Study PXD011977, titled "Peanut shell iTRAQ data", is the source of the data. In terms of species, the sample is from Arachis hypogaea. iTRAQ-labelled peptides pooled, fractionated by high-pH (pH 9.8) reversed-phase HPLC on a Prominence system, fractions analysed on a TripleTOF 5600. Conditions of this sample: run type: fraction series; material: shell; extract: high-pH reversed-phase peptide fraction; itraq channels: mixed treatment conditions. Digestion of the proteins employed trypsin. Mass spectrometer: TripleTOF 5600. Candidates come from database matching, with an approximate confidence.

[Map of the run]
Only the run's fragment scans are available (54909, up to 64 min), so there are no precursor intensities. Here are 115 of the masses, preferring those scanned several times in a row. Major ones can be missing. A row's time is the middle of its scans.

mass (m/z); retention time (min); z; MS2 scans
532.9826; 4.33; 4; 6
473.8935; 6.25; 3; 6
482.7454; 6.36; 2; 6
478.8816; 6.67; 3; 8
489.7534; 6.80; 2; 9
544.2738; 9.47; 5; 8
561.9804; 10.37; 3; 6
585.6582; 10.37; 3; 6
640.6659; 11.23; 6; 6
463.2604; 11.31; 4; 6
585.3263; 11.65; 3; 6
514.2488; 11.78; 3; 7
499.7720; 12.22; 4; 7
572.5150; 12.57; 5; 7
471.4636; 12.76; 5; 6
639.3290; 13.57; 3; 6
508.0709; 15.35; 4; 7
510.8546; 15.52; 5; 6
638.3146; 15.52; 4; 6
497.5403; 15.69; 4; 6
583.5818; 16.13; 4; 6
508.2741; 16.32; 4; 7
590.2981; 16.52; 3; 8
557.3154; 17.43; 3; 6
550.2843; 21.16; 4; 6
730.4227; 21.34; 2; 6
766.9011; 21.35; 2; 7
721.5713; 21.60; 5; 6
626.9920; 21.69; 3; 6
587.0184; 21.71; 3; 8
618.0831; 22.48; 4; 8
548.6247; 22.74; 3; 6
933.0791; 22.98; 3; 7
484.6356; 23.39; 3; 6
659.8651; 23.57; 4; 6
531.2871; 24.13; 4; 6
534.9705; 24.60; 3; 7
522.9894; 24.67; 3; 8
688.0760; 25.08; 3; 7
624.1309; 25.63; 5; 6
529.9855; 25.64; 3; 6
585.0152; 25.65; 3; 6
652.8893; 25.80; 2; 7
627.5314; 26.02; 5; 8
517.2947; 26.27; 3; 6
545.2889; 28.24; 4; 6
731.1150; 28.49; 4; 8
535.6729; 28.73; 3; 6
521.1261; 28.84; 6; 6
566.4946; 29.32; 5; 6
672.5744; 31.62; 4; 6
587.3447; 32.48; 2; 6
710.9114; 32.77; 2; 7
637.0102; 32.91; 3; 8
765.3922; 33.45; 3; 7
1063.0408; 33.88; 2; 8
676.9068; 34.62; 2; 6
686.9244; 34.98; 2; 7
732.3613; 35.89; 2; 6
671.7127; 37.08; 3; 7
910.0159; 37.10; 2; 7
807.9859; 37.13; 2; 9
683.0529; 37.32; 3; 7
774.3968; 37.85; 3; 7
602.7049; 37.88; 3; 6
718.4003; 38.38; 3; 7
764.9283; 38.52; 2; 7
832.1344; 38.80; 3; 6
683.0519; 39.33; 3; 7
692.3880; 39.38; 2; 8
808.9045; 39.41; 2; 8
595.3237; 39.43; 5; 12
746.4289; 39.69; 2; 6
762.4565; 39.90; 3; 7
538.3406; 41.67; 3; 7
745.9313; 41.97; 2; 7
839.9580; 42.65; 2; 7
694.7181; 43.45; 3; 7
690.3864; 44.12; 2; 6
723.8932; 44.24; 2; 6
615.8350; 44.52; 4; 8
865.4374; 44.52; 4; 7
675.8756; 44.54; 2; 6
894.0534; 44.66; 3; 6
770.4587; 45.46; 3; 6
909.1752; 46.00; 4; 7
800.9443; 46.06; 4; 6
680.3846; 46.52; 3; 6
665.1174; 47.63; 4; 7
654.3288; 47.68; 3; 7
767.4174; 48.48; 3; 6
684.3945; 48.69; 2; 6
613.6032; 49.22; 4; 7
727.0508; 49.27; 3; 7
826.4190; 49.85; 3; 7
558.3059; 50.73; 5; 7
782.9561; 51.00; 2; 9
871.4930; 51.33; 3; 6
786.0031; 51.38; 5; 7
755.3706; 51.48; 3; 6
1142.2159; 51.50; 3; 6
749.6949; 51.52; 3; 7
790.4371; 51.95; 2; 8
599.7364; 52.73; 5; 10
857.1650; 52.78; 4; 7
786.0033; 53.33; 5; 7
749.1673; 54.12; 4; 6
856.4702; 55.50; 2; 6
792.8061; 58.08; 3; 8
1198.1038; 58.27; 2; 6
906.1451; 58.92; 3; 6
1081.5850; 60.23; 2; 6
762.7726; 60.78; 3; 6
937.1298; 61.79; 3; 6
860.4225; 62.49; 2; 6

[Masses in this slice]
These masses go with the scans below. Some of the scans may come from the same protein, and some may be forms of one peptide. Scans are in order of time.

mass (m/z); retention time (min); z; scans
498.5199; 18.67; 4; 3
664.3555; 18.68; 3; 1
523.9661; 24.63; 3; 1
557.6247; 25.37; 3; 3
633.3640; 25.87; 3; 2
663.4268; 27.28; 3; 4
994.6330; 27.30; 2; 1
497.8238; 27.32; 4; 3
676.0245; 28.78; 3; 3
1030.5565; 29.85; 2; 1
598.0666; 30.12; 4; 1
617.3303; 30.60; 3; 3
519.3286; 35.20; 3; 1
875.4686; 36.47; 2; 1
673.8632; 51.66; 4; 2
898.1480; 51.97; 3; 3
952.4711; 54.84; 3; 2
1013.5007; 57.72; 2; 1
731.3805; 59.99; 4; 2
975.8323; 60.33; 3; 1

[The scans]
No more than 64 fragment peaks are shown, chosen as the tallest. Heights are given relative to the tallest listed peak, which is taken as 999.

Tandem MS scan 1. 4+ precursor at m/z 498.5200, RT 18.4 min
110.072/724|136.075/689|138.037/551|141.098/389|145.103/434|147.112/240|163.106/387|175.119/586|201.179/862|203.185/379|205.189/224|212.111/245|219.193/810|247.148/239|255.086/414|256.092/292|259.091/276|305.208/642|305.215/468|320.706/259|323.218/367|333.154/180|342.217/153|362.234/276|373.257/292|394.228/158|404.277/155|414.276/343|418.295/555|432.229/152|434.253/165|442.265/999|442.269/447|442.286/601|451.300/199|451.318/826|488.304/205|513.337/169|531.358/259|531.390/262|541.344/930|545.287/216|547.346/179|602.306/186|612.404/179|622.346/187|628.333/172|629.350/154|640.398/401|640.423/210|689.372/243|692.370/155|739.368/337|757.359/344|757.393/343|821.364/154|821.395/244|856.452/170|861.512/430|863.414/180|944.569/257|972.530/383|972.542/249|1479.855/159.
Peak assignments: 175.119: y1 +R, 373.257: y3 +VV, 821.395: y7, 442.269: b1 +[iTRAQ8plex]-H, 541.344: b2 +V, 640.398: b3 +V, 320.706: b3++, 972.542: b6 +FGQ, 856.452: y8-CH4SO, 414.276: a1, 513.337: a2, 612.404: a3, 333.154: FGQ internal, 110.072: H immonium
Candidates, best first: {"[iTRAQ8plex]-HVVFGQVVEGM[Oxidation]DVVR": "very likely"}
Protein: Peptidyl-prolyl cis-trans isomerase (Ahy_A09g041385, A0A445BCL3)

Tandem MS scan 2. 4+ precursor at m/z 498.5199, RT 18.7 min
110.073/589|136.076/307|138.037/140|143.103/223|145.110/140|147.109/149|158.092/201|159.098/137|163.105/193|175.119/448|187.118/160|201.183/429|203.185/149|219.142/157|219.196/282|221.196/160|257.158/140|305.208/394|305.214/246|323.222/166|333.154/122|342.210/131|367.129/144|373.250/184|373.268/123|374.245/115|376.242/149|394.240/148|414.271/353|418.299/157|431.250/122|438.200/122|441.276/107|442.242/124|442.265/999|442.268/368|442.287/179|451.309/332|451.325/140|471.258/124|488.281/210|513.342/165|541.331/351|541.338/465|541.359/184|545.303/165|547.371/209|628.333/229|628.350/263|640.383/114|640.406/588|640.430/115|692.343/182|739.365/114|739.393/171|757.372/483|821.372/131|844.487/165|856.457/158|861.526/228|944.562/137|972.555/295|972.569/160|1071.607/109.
Same precursor as scan 1 and at about the same time. Recurring here: that scan's b1, b2, b3, b6, y1 and y3.
Peak assignments: 175.119: y1 +R, 373.250: y3 +VV, 488.281: y4 +D, 692.343: y6 +GM[Oxidation], 821.372: y7 +E, 442.268: b1 +[iTRAQ8plex]-H, 541.338: b2 +V, 640.406: b3 +V, 394.240: b4++ +F, 844.487: b5 +G, 972.555: b6 +Q, 1071.607: b7 +V, 158.092: y1-NH3, 257.158: y2-NH3, 471.258: y4-NH3, 414.271: a1, 513.342: a2, 944.562: a6, 333.154: FGQ internal, 110.073: H immonium, 305.214: whole tag
Candidates, best first: {"[iTRAQ8plex]-HVVFGQVVEGM[Oxidation]DVVR": "near certain"}
Protein: Peptidyl-prolyl cis-trans isomerase (Ahy_A09g041385, A0A445BCL3)

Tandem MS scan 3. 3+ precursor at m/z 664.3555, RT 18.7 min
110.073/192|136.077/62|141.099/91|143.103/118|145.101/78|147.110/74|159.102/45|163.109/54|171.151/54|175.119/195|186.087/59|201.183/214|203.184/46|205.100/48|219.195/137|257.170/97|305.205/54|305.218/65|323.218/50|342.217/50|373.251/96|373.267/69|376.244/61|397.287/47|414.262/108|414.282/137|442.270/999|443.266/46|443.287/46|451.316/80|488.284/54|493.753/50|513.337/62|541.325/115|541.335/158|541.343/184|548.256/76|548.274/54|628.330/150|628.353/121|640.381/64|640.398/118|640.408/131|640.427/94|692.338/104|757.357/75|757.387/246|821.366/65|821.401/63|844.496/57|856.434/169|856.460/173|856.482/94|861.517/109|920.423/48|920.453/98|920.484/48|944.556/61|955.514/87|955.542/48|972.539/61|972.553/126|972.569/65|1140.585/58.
The same neutral mass as scan 2, at another charge and at about the same time. The peaks in common include that scan's b3, b5, b6, y1, y3, y4, y6 and y7.
Peak assignments: 175.119: y1 +R, 373.251: y3 +VV, 488.284: y4 +D, 692.338: y6 +GM[Oxidation], 821.366: y7 +E, 920.453: y8 +V, 442.270: b1 +[iTRAQ8plex]-H, 541.343: b2 +V, 640.408: b3 +V, 844.496: b5 +FG, 972.553: b6 +Q, 757.387: y7-CH4SO, 955.514: y9-CH4SO, 955.542: b6-NH3, 414.282: a1, 513.337: a2, 944.556: a6, 110.073: H immonium
Candidates, best first: {"[iTRAQ8plex]-HVVFGQVVEGM[Oxidation]DVVR": "near certain"}
Protein: Peptidyl-prolyl cis-trans isomerase (Ahy_A09g041385, A0A445BCL3)

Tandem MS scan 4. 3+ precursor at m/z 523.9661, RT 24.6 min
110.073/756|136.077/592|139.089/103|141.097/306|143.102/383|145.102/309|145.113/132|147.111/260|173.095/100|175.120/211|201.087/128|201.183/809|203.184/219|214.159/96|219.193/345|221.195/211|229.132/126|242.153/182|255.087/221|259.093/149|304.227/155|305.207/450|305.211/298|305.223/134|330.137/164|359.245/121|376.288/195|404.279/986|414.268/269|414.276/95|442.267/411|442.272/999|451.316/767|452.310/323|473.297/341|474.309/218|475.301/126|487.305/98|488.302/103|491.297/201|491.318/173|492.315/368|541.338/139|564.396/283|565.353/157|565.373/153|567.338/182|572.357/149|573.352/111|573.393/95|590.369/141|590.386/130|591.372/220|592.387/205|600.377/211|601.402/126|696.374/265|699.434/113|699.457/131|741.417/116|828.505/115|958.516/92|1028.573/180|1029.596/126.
Peak assignments: 175.120: y1 +R, 359.245: y3 +LA, 487.305: y4 +Q, 600.377: y5 +L, 699.457: y6 +V, 828.505: y7 +E, 1028.573: y9 +AE, 442.272: b1 +[iTRAQ8plex]-H, 541.338: b2 +V, 741.417: b4 +AE, 229.132: y2-NH3, 414.276: a1, 110.073: H immonium, 305.211: whole tag
Candidates, best first: {"[iTRAQ8plex]-HVAEEVLQLAR via the M+1 peak": "near certain"}
Protein: Glutamate--cysteine ligase, chloroplastic (Ahy_A03g012574, A0A445DTW0)

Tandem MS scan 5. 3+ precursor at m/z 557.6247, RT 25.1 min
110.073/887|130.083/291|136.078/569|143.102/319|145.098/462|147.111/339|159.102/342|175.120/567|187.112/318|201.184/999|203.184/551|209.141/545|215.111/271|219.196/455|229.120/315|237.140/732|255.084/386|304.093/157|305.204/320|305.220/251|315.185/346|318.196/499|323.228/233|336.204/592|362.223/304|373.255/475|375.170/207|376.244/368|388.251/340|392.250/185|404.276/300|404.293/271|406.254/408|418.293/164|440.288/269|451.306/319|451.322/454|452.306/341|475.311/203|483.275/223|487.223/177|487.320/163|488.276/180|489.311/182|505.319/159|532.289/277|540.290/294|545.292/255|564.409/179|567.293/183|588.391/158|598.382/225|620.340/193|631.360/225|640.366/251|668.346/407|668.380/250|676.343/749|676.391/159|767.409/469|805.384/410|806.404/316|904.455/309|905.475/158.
Compared with scan 3, the neutral mass is about 320.19 Da lighter. Recurring here: scan 3's y1, y3 and y4.
Peak assignments: 175.120: y1 +R, 373.255: y3 +VV, 488.276: y4 +D, 676.343: y6 +GM, 805.384: y7 +E, 904.455: y8 +V, 336.204: b3 +HVV, 483.275: b4 +F, 540.290: b5 +G, 668.346: b6 +Q, 767.409: b7 +V, 318.196: b3-H2O, 209.141: a2, 304.093: GMD internal, 110.073: H immonium
Candidates, best first: {"HVVFGQVVEGMDVVR": "near certain"}
Protein: Peptidyl-prolyl cis-trans isomerase (Ahy_A09g041385, A0A445BCL3)

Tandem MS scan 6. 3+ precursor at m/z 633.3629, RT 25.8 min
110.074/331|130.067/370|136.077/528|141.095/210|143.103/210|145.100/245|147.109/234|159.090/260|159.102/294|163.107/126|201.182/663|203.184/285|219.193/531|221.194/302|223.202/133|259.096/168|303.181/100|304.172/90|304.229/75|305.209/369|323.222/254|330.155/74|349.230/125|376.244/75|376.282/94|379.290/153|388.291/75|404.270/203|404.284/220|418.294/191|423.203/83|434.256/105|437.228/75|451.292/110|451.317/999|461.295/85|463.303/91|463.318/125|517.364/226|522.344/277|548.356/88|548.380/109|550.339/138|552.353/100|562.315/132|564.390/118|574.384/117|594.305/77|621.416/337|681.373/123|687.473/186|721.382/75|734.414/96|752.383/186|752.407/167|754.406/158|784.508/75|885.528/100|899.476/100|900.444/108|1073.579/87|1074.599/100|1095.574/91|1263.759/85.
Peak assignments: 451.317: y1 +K[iTRAQ8plex], 404.284: b1 +[iTRAQ8plex]-V, 517.364: b2 +I, 574.384: b3 +G, 687.473: b4 +I, 1074.599: b8, 376.282: a1, 305.209: whole tag
Candidates, best first: {"[iTRAQ8plex]-VIGIGTNDMGIAK[iTRAQ8plex] via the M+1 peak": "very likely", "[iTRAQ8plex]-VIGIGTN[Deamidated]DMGIAK[iTRAQ8plex]": "long shot"}
The extra dalton could be deamidation or an isotope peak.
Protein: Electron transfer flavoprotein-ubiquinone oxidoreductase (Ahy_A08g039039, A0A445BV27)

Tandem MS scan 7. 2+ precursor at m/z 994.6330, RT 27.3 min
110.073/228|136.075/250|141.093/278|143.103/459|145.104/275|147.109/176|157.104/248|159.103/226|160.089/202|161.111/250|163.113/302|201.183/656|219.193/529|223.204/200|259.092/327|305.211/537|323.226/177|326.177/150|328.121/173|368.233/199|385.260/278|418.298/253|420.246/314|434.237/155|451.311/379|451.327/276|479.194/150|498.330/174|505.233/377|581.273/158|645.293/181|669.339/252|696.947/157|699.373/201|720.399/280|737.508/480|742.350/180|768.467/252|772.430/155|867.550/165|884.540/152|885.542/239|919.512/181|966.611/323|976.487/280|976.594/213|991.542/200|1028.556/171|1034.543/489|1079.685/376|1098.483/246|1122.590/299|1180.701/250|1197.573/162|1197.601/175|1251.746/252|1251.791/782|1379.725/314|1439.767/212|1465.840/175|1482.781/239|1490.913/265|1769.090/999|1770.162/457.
Peak assignments: 385.260: y3 +PLR, 498.330: y4 +L, 768.467: y7 +GNV, 867.550: y8 +V, 966.611: y9 +V, 1079.685: y10 +L, 1251.791: y12 +AT, 737.508: b1 +[iTRAQ8plex]-K[iTRAQ8plex], 368.233: y3-NH3, 305.211: whole tag
Candidates, best first: {"[iTRAQ8plex]-K[iTRAQ8plex]ATLVVGNVLPLR": "near certain"}
Protein: Uncharacterized protein (Ahy_B05g079222, A0A444Z989)

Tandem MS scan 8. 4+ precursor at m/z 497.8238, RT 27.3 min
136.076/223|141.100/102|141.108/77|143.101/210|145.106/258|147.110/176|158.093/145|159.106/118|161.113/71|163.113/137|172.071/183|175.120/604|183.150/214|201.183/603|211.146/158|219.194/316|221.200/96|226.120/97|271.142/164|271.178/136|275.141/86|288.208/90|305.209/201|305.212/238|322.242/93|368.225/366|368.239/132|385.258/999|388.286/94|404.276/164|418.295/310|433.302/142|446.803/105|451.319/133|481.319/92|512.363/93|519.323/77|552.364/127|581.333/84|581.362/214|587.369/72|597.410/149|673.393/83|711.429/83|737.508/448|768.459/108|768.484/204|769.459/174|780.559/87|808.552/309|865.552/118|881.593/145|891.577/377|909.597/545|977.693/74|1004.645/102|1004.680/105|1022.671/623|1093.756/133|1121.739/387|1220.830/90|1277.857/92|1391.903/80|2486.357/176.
The same neutral mass as scan 7, at another charge and at about the same time. Shared peaks include that scan's b1, y3 and y7.
Peak assignments: 175.120: y1 +R, 288.208: y2 +L, 385.258: y3 +P, 597.410: y5 +VL, 768.484: y7 +GN, 737.508: b1 +[iTRAQ8plex]-K[iTRAQ8plex], 808.552: b2 +A, 909.597: b3 +T, 1022.671: b4 +L, 1121.739: b5 +V, 1220.830: b6 +V, 1277.857: b7 +G, 1391.903: b8 +N, 158.093: y1-NH3, 271.178: y2-NH3, 368.225: y3-NH3, 481.319: y4-NH3, 891.577: b3-H2O, 1004.680: b4-H2O, 552.364: b5-H2O++, 780.559: a2, 881.593: a3, 1093.756: a5, 172.071: GN internal, 183.150: LP-CO internal, 211.146: LP internal, 271.142: VGN internal, 305.212: whole tag
Candidates, best first: {"[iTRAQ8plex]-K[iTRAQ8plex]ATLVVGNVLPLR": "near certain"}
Protein: Uncharacterized protein (Ahy_B05g079222, A0A444Z989)

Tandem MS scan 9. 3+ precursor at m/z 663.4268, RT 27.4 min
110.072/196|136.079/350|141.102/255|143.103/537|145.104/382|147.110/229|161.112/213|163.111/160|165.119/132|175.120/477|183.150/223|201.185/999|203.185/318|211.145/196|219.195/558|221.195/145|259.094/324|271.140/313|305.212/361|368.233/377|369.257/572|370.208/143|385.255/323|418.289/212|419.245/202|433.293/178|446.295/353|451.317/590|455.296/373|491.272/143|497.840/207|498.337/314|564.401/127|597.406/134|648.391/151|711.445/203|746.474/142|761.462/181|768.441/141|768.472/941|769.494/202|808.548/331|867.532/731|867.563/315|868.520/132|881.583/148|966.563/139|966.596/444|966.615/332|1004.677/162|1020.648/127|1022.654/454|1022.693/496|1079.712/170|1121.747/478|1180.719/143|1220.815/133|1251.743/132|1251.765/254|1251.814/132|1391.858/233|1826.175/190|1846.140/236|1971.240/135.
Same neutral mass as scan 7, at another charge and at about the same time. Recurring here: that scan's y3, y4, y7, y8, y9 and y12.
Peak assignments: 175.120: y1 +R, 385.255: y3 +PL, 498.337: y4 +L, 597.406: y5 +V, 711.445: y6 +N, 768.472: y7 +G, 867.532: y8 +V, 966.615: y9 +V, 1079.712: y10 +L, 1180.719: y11 +T, 1251.765: y12 +A, 369.257: b1++ +[iTRAQ8plex]-K[iTRAQ8plex], 808.548: b2 +A, 455.296: b3++ +T, 1022.693: b4 +L, 1121.747: b5 +V, 1220.815: b6 +V, 1391.858: b8 +GN, 368.233: y3-NH3, 446.295: b3-H2O++, 1004.677: b4-H2O, 183.150: LP-CO internal, 211.145: LP internal, 271.140: VGN internal, 370.208: VVGN internal, 305.212: whole tag
Candidates, best first: {"[iTRAQ8plex]-K[iTRAQ8plex]ATLVVGNVLPLR": "near certain"}
Protein: Uncharacterized protein (Ahy_B05g079222, A0A444Z989)

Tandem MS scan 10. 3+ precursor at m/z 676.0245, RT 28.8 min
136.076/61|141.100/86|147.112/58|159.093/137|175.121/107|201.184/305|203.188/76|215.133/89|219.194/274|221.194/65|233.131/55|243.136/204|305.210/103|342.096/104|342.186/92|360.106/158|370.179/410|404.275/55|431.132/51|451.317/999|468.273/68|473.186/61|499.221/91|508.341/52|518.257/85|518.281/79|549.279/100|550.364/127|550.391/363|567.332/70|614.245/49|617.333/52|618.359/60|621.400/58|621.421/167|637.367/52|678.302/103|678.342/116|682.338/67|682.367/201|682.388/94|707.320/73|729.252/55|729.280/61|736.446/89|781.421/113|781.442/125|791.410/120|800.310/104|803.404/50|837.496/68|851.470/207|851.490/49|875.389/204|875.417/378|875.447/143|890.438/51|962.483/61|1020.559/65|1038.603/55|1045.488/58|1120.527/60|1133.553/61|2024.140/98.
Peak assignments: 175.121: y1 +R, 707.320: y6, 875.417: y8 +PA, 468.273: b1 +[iTRAQ8plex]-Y, 567.332: b2 +V, 682.367: b3 +D, 781.442: b4 +V, 1020.559: b7-H2O, 136.076: Y immonium, 305.210: whole tag
Candidates, best first: {"[iTRAQ8plex]-YVDVISGLPANTSTER": "very likely"}
Protein: Abscisic acid receptor (Ahy_B01g051485, A0A445ALZ2)

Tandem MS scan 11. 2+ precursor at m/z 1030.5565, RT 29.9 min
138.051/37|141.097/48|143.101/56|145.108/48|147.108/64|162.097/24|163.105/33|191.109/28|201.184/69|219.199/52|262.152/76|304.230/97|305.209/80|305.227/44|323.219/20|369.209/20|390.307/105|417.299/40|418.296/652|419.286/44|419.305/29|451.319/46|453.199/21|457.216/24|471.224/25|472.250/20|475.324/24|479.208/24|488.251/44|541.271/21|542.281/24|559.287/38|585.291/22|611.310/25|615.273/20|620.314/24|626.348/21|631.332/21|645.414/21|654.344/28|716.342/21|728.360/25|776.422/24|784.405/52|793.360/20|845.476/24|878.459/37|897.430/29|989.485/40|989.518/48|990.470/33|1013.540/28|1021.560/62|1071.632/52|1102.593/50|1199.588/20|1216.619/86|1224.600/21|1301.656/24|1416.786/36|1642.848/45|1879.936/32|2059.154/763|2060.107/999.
Peak assignments: 262.152: y2 +SR, 488.251: y4 +PE, 559.287: y5 +A, 989.518: y9, 1102.593: y10 +L, 1216.619: y11 +N, 1642.848: y15, 418.296: b1 +[iTRAQ8plex]-I, 1071.632: b7, 471.224: y4-NH3, 541.271: y5-H2O, 1199.588: y11-NH3, 390.307: a1, 1021.560: p-H2O++, 654.344: PETVNL internal
Candidates, best first: {"[iTRAQ8plex]-IPETVNLPVYAAPESR": "very likely"}
Protein: Electron transfer flavoprotein-ubiquinone oxidoreductase (Ahy_A08g039039, A0A445BV27)

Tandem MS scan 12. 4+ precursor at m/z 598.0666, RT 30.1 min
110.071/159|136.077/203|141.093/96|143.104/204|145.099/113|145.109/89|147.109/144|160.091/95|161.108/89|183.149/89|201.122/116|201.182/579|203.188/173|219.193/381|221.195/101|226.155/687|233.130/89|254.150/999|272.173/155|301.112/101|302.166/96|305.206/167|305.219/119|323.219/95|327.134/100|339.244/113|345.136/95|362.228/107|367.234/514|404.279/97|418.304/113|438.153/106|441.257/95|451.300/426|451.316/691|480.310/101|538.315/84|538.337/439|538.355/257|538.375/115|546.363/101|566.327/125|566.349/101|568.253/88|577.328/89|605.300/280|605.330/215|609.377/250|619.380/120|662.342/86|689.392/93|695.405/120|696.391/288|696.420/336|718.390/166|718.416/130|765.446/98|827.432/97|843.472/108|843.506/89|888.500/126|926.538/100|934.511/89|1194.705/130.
Peak assignments: 451.316: y1 +K[iTRAQ8plex], 566.349: y2 +D, 362.228: b1 +[iTRAQ8plex]-G, 605.330: b3 +EN, 718.416: b4 +I, 888.500: b6 +VA, 695.405: y3-H2O, 696.391: y3-NH3, 827.432: y13-H2O++, 577.328: a3
Candidates, best first: {"[iTRAQ8plex]-GENIVAITSGANMNFDK[iTRAQ8plex]": "very likely"}
Protein: Threonine dehydratase (Ahy_A02g005563, A0A445E735)

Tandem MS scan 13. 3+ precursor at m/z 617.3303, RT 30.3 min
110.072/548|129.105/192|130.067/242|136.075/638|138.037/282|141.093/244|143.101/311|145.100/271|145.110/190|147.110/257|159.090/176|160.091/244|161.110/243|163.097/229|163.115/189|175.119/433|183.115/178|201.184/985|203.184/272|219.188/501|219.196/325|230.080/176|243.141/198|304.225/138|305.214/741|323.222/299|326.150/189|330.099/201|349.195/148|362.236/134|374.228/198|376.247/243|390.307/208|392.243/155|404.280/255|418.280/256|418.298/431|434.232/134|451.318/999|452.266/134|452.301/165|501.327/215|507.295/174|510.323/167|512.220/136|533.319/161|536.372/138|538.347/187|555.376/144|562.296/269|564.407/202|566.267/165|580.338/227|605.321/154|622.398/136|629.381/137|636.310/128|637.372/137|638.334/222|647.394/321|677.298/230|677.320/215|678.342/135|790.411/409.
Peak assignments: 175.119: y1 +R, 562.296: y5, 677.320: y6 +D, 790.411: y7 +I, 418.298: b1 +[iTRAQ8plex]-I, 647.394: b3 +TQ, 501.327: b2-H2O, 390.307: a1, 305.214: whole tag
Candidates, best first: {"[iTRAQ8plex]-ITQLNDAIDNVSSR": "very likely"}
Protein: Uncharacterized protein (Ahy_A03g016089, A0A445E284)

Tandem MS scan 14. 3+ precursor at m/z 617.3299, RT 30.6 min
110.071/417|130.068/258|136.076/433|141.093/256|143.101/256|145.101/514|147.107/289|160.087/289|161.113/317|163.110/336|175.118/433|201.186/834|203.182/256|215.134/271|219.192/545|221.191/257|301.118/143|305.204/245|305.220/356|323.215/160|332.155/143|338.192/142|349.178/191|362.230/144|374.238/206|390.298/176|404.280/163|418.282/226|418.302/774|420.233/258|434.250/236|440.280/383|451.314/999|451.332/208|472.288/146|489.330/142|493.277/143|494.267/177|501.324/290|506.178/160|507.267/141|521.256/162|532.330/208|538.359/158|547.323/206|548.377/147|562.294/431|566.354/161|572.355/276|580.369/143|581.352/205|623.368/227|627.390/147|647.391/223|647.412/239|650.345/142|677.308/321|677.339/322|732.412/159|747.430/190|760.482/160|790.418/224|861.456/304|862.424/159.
The same precursor as scan 13 and at about the same time. Recurring here: that scan's b1, y1, y5, y6 and y7.
Peak assignments: 175.118: y1 +R, 349.178: y3 +SS, 562.294: y5 +NV, 677.308: y6 +D, 790.418: y7 +I, 861.456: y8 +A, 418.302: b1 +[iTRAQ8plex]-I, 647.412: b3 +TQ, 760.482: b4 +L, 332.155: y3-NH3, 501.324: b2-H2O, 390.298: a1
Candidates, best first: {"[iTRAQ8plex]-ITQLNDAIDNVSSR": "near certain"}
Protein: Uncharacterized protein (Ahy_A03g016089, A0A445E284)

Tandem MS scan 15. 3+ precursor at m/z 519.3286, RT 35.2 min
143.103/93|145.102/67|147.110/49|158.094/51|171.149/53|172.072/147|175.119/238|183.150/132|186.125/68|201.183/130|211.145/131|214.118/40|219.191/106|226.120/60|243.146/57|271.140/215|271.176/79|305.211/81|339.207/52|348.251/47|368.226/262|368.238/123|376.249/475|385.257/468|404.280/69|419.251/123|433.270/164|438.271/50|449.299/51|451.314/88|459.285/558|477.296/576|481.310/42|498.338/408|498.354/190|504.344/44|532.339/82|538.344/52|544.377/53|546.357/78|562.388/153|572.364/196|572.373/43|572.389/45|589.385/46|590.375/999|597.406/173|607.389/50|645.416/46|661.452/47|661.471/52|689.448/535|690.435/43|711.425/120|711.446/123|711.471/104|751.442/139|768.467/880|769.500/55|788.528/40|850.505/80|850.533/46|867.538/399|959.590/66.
Compared with scan 7, this peptide measures about 432.29 Da lighter. Recurring here: that scan's y3, y4, y7 and y8.
Peak assignments: 175.119: y1 +R, 385.257: y3 +PL, 498.338: y4 +L, 597.406: y5 +V, 711.446: y6 +N, 768.467: y7 +G, 867.538: y8 +V, 376.249: b1 +[iTRAQ8plex]-A, 477.296: b2 +T, 590.375: b3 +L, 689.448: b4 +V, 788.528: b5 +V, 959.590: b7 +GN, 158.094: y1-NH3, 271.176: y2-NH3, 368.226: y3-NH3, 481.310: y4-NH3, 751.442: y7-NH3, 850.505: y8-NH3, 459.285: b2-H2O, 572.373: b3-H2O, 348.251: a1, 449.299: a2, 562.388: a3, 661.452: a4, 172.072: GN internal, 183.150: LP-CO internal, 186.125: NV-CO internal, 211.145: LP internal, 214.118: NV internal, 271.140: VGN internal, 305.211: whole tag
Candidates, best first: {"[iTRAQ8plex]-ATLVVGNVLPLR": "near certain"}
Protein: Uncharacterized protein (Ahy_B05g079222, A0A444Z989)

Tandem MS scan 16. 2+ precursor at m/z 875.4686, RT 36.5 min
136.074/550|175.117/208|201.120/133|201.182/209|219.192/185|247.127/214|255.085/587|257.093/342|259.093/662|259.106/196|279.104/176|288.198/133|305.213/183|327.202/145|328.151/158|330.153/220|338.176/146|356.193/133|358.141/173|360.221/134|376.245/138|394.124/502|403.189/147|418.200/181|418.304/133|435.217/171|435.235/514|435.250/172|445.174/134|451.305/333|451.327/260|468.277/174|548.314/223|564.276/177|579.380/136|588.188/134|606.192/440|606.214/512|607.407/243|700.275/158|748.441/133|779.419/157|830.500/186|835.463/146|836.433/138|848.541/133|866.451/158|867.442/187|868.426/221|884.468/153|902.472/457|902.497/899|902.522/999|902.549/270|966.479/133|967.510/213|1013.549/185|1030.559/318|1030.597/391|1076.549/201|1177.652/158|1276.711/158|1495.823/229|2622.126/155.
Peak assignments: nothing assigned
Candidates, best first: unassigned

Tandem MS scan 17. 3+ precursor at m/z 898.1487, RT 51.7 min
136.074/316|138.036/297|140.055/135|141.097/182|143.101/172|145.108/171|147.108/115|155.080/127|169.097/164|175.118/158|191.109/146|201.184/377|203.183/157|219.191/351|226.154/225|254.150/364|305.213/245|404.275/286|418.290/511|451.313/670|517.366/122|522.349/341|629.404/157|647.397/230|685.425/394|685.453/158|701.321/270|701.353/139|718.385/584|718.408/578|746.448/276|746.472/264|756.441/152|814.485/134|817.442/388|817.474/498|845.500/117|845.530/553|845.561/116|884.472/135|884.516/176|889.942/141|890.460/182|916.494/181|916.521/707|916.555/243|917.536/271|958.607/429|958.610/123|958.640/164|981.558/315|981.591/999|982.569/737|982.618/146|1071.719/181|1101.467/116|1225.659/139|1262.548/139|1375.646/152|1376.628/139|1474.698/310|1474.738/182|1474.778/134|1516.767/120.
Peak assignments: 451.313: y1 +K[iTRAQ8plex], 522.349: y2 +A, 685.425: y3 +Y, 756.441: y4 +A, 884.516: y5 +Q, 418.290: b1 +[iTRAQ8plex]-L, 647.397: b4 +GAT, 746.472: b5 +V, 845.530: b6 +V, 958.610: b7 +L, 1071.719: b8 +I, 629.404: b4-H2O, 136.074: Y immonium
Candidates, best first: {"[iTRAQ8plex]-LGATVVLIGDSYDEAQAYAK[iTRAQ8plex]": "near certain"}
Protein: Threonine dehydratase (Ahy_A02g005563, A0A445E735)

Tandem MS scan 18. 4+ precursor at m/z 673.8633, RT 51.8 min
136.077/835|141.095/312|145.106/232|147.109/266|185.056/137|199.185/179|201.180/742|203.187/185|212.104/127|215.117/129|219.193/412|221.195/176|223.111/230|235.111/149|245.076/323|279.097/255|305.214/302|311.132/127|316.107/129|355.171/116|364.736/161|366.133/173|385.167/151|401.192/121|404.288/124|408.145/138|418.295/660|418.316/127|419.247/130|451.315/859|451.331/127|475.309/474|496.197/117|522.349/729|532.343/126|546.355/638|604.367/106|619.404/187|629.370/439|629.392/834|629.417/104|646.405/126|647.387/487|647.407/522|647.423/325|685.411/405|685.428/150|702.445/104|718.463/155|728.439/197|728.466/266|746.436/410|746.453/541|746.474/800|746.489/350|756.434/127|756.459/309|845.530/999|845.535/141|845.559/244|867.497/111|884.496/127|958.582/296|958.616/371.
Same neutral mass as scan 17, in a different charge state and at about the same time. The peaks in common include scan 17's b5, b6, b7, y1, y2, y3, y4 and y5.
Peak assignments: 451.315: y1 +K[iTRAQ8plex], 522.349: y2 +A, 685.411: y3 +Y, 756.459: y4 +A, 884.496: y5 +Q, 418.295: b1 +[iTRAQ8plex]-L, 475.309: b2 +G, 546.355: b3 +A, 647.407: b4 +T, 746.474: b5 +V, 845.535: b6 +V, 958.616: b7 +L, 867.497: y5-NH3, 629.392: b4-H2O, 728.466: b5-H2O, 619.404: a4, 245.076: DE internal, 279.097: YD internal, 136.077: Y immonium, 305.214: whole tag
Candidates, best first: {"[iTRAQ8plex]-LGATVVLIGDSYDEAQAYAK[iTRAQ8plex]": "near certain"}
Protein: Threonine dehydratase (Ahy_A02g005563, A0A445E735)

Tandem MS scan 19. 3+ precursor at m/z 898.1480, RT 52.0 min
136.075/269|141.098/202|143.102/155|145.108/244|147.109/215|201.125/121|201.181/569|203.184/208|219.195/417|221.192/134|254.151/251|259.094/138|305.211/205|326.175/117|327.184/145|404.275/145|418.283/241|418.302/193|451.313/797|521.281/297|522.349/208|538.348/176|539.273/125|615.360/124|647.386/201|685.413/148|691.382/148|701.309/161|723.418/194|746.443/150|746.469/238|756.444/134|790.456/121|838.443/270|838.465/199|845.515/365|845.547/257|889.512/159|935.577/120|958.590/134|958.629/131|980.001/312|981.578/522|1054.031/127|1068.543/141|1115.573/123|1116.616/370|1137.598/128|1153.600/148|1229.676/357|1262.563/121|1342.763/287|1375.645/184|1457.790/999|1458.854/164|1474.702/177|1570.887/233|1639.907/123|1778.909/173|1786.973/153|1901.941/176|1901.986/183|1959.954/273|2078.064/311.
The same neutral mass as scan 18, at another charge and at about the same time. Recurring here: scan 18's b1, b5, b6, b7, y1, y2, y3 and y4.
Peak assignments: 451.313: y1 +K[iTRAQ8plex], 522.349: y2 +A, 685.413: y3 +Y, 756.444: y4 +A, 418.302: b1 +[iTRAQ8plex]-L, 647.386: b4 +GAT, 746.469: b5 +V, 845.547: b6 +V, 958.629: b7 +L, 136.075: Y immonium, 305.211: whole tag
Candidates, best first: {"[iTRAQ8plex]-LGATVVLIGDSYDEAQAYAK[iTRAQ8plex]": "very likely"}
Protein: Threonine dehydratase (Ahy_A02g005563, A0A445E735)

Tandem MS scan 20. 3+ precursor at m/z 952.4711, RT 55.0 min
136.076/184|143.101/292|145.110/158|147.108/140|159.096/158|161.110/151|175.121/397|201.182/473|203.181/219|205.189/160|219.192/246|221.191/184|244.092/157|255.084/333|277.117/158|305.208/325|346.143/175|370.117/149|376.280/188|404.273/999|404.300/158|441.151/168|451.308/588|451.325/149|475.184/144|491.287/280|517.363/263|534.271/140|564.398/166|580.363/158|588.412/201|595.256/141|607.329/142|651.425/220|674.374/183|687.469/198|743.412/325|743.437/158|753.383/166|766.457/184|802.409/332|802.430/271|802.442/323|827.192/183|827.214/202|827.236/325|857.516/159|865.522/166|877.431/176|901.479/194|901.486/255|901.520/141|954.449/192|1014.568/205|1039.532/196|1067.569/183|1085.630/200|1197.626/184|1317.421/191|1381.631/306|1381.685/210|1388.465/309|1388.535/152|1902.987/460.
Peak assignments: 451.325: y1 +K[iTRAQ8plex], 580.363: y2 +E, 743.412: y3 +Y, 491.287: b1 +[iTRAQ8plex]-W, 753.383: b3 +DF, 954.449: b5 +SN, 1381.685: b9, 136.076: Y immonium
Candidates, best first: {"[iTRAQ8plex]-WDFSNLENAFEEGGVLYEK[iTRAQ8plex]": "very likely"}
Protein: Protein HEAT INTOLERANT 4-like (Ahy_B03g063484, A0A444ZXA3)

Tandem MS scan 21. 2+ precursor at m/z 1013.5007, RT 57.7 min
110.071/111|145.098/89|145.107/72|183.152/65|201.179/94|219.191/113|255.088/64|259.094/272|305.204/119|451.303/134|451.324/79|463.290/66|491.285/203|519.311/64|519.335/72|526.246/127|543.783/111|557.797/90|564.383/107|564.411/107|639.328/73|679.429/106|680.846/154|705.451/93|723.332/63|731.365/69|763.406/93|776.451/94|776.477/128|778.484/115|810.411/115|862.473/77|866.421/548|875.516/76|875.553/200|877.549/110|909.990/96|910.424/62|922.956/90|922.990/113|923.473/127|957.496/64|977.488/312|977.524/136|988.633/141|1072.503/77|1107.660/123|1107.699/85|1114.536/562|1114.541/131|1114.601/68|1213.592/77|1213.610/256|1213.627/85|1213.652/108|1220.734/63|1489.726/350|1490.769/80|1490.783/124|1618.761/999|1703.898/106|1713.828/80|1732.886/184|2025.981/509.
Peak assignments: 491.285: b1 +[iTRAQ8plex]-W, 763.406: b4 +GQS, 862.473: b5 +V, 977.488: b6 +D, 1114.541: b7 +H, 1213.627: b8 +V, 680.846: b9++ +F, 1489.726: b10 +E, 1618.761: b11 +E, 866.421: b12++ +L, 922.990: b13++ +L, 1713.828: b12-H2O, 463.290: a1, 110.071: H immonium
Candidates, best first: {"[iTRAQ8plex]-WGQSVDHVFEELLY": "near certain"}
Protein: Glutamate--cysteine ligase, chloroplastic (Ahy_A03g012574, A0A445DTW0)
Probably mixed in: [iTRAQ8plex]-TLSVAVINESGDINTITEVVDLK[iTRAQ8plex]/3 at m/z 1013.56, with 679.429: y3, 776.477: b5, 1220.734: y8, 1490.783: b12

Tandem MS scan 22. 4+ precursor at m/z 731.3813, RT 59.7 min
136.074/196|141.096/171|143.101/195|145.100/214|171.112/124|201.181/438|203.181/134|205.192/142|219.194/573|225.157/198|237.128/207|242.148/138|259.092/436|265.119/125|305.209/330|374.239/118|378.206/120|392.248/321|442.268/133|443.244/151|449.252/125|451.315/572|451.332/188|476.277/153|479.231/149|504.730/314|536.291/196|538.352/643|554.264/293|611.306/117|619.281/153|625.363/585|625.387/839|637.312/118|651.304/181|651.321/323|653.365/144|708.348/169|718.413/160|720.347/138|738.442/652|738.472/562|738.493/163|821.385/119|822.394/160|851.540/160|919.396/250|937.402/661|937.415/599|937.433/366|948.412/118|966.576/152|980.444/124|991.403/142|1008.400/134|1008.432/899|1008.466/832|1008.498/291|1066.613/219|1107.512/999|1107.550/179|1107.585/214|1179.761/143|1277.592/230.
Peak assignments: 451.315: y1 +K[iTRAQ8plex], 538.352: y2 +S, 625.387: y3 +S, 738.472: y4 +L, 851.540: y5 +I, 392.248: b1 +[iTRAQ8plex]-S, 536.291: b3 +GS, 651.321: b4 +D, 708.348: b5 +G, 822.394: b6 +N, 937.415: b7 +D, 1008.466: b8 +A, 1107.512: b9 +V, 919.396: b7-H2O, 378.206: TYL internal, 442.268: LTNI internal, 136.074: Y immonium
Candidates, best first: {"[iTRAQ8plex]-SGSDGNDAVIGAMTYLTNILSSK[iTRAQ8plex]": "near certain"}
Protein: Threonine dehydratase (Ahy_A02g005563, A0A445E735)

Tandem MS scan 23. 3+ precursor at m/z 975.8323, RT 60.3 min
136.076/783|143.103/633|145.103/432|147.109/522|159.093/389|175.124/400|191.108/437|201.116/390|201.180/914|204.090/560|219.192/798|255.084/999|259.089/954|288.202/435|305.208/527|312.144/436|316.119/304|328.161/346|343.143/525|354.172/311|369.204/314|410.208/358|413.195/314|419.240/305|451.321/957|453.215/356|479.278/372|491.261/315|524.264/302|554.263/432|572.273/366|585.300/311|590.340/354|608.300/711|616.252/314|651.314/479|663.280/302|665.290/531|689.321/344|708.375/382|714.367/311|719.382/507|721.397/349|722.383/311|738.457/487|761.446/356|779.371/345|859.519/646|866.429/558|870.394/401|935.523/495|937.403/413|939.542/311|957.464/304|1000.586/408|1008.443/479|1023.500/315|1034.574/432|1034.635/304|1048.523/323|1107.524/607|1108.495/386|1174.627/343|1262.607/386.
Peak assignments: 451.321: y1 +K[iTRAQ8plex], 738.457: y4 +LSS, 651.314: b4, 937.403: b7 +GND, 1008.443: b8 +A, 1107.524: b9 +V, 136.076: Y immonium, 305.208: whole tag
Candidates, best first: {"[iTRAQ8plex]-SGSDGNDAVIGAMTYLTN[Deamidated]ILSSK[iTRAQ8plex] via the M+2 peak": "toss-up", "[iTRAQ8plex]-SGSDGNDAVIGAMTYLTNILSSK[iTRAQ8plex] via the M+3 peak": "long shot"}
The extra dalton could be deamidation or an isotope peak.
Protein: Threonine dehydratase (Ahy_A02g005563, A0A445E735), if the peptide is right

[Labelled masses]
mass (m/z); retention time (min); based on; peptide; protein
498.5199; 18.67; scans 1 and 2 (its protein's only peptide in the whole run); [iTRAQ8plex]-HVVFGQVVEGM[Oxidation]DVVR; Peptidyl-prolyl cis-trans isomerase (A0A445BCL3) (rests on one peptide)
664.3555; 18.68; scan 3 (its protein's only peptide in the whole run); [iTRAQ8plex]-HVVFGQVVEGM[Oxidation]DVVR; Peptidyl-prolyl cis-trans isomerase (A0A445BCL3) (rests on one peptide)
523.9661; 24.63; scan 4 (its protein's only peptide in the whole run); [iTRAQ8plex]-HVAEEVLQLAR via the M+1 peak; Glutamate--cysteine ligase, chloroplastic (A0A445DTW0) (rests on one peptide)
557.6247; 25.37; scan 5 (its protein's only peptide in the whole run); HVVFGQVVEGMDVVR; Peptidyl-prolyl cis-trans isomerase (A0A445BCL3) (rests on one peptide)
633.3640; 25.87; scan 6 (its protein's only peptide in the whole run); [iTRAQ8plex]-VIGIGTNDMGIAK[iTRAQ8plex] via the M+1 peak; Electron transfer flavoprotein-ubiquinone oxidoreductase (A0A445BV27) (rests on one peptide)
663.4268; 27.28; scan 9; [iTRAQ8plex]-K[iTRAQ8plex]ATLVVGNVLPLR; Uncharacterized protein (A0A444Z989)
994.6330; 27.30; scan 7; [iTRAQ8plex]-K[iTRAQ8plex]ATLVVGNVLPLR; Uncharacterized protein (A0A444Z989)
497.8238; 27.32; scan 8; [iTRAQ8plex]-K[iTRAQ8plex]ATLVVGNVLPLR; Uncharacterized protein (A0A444Z989)
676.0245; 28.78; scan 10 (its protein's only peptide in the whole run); [iTRAQ8plex]-YVDVISGLPANTSTER; Abscisic acid receptor (A0A445ALZ2) (rests on one peptide)
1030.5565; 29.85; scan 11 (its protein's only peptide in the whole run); [iTRAQ8plex]-IPETVNLPVYAAPESR; Electron transfer flavoprotein-ubiquinone oxidoreductase (A0A445BV27) (rests on one peptide)
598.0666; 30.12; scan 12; [iTRAQ8plex]-GENIVAITSGANMNFDK[iTRAQ8plex]; Threonine dehydratase (A0A445E735)
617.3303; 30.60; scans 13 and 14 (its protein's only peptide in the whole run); [iTRAQ8plex]-ITQLNDAIDNVSSR; Uncharacterized protein (A0A445E284) (rests on one peptide)
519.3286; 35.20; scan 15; [iTRAQ8plex]-ATLVVGNVLPLR; Uncharacterized protein (A0A444Z989)
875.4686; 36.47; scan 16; not assigned; -
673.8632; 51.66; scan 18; [iTRAQ8plex]-LGATVVLIGDSYDEAQAYAK[iTRAQ8plex]; Threonine dehydratase (A0A445E735)
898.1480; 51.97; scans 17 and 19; [iTRAQ8plex]-LGATVVLIGDSYDEAQAYAK[iTRAQ8plex]; Threonine dehydratase (A0A445E735)
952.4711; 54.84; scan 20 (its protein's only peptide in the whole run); [iTRAQ8plex]-WDFSNLENAFEEGGVLYEK[iTRAQ8plex]; Protein HEAT INTOLERANT 4-like (A0A444ZXA3) (rests on one peptide)
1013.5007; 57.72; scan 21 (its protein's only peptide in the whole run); [iTRAQ8plex]-WGQSVDHVFEELLY; Glutamate--cysteine ligase, chloroplastic (A0A445DTW0) (rests on one peptide)
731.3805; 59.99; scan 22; [iTRAQ8plex]-SGSDGNDAVIGAMTYLTNILSSK[iTRAQ8plex]; Threonine dehydratase (A0A445E735)
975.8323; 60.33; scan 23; [iTRAQ8plex]-SGSDGNDAVIGAMTYLTN[Deamidated]ILSSK[iTRAQ8plex] via the M+2 peak (only a guess); Threonine dehydratase (A0A445E735), if the peptide is right

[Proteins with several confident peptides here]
- Scans 4 and 21: 2 peptides of Glutamate--cysteine ligase, chloroplastic (Ahy_A03g012574, A0A445DTW0). These scans cover residues 474-484 and 523-536 of its 536 residues.
- Scans 6 and 11: 2 peptides of Electron transfer flavoprotein-ubiquinone oxidoreductase (Ahy_A08g039039, A0A445BV27). These scans cover residues 276-288 and 599-614 of its 671 residues.
- Scans 7, 8, 9 and 15: 2 peptides of Uncharacterized protein (Ahy_B05g079222, A0A444Z989). These scans cover residues 93-105 of its 261 residues.
- Scans 12, 17, 18, 19 and 22: 3 peptides of Threonine dehydratase (Ahy_A02g005563, A0A445E735). These scans cover residues 103-125, 233-252 and 428-444 of its 633 residues. Scan 23 may belong here too.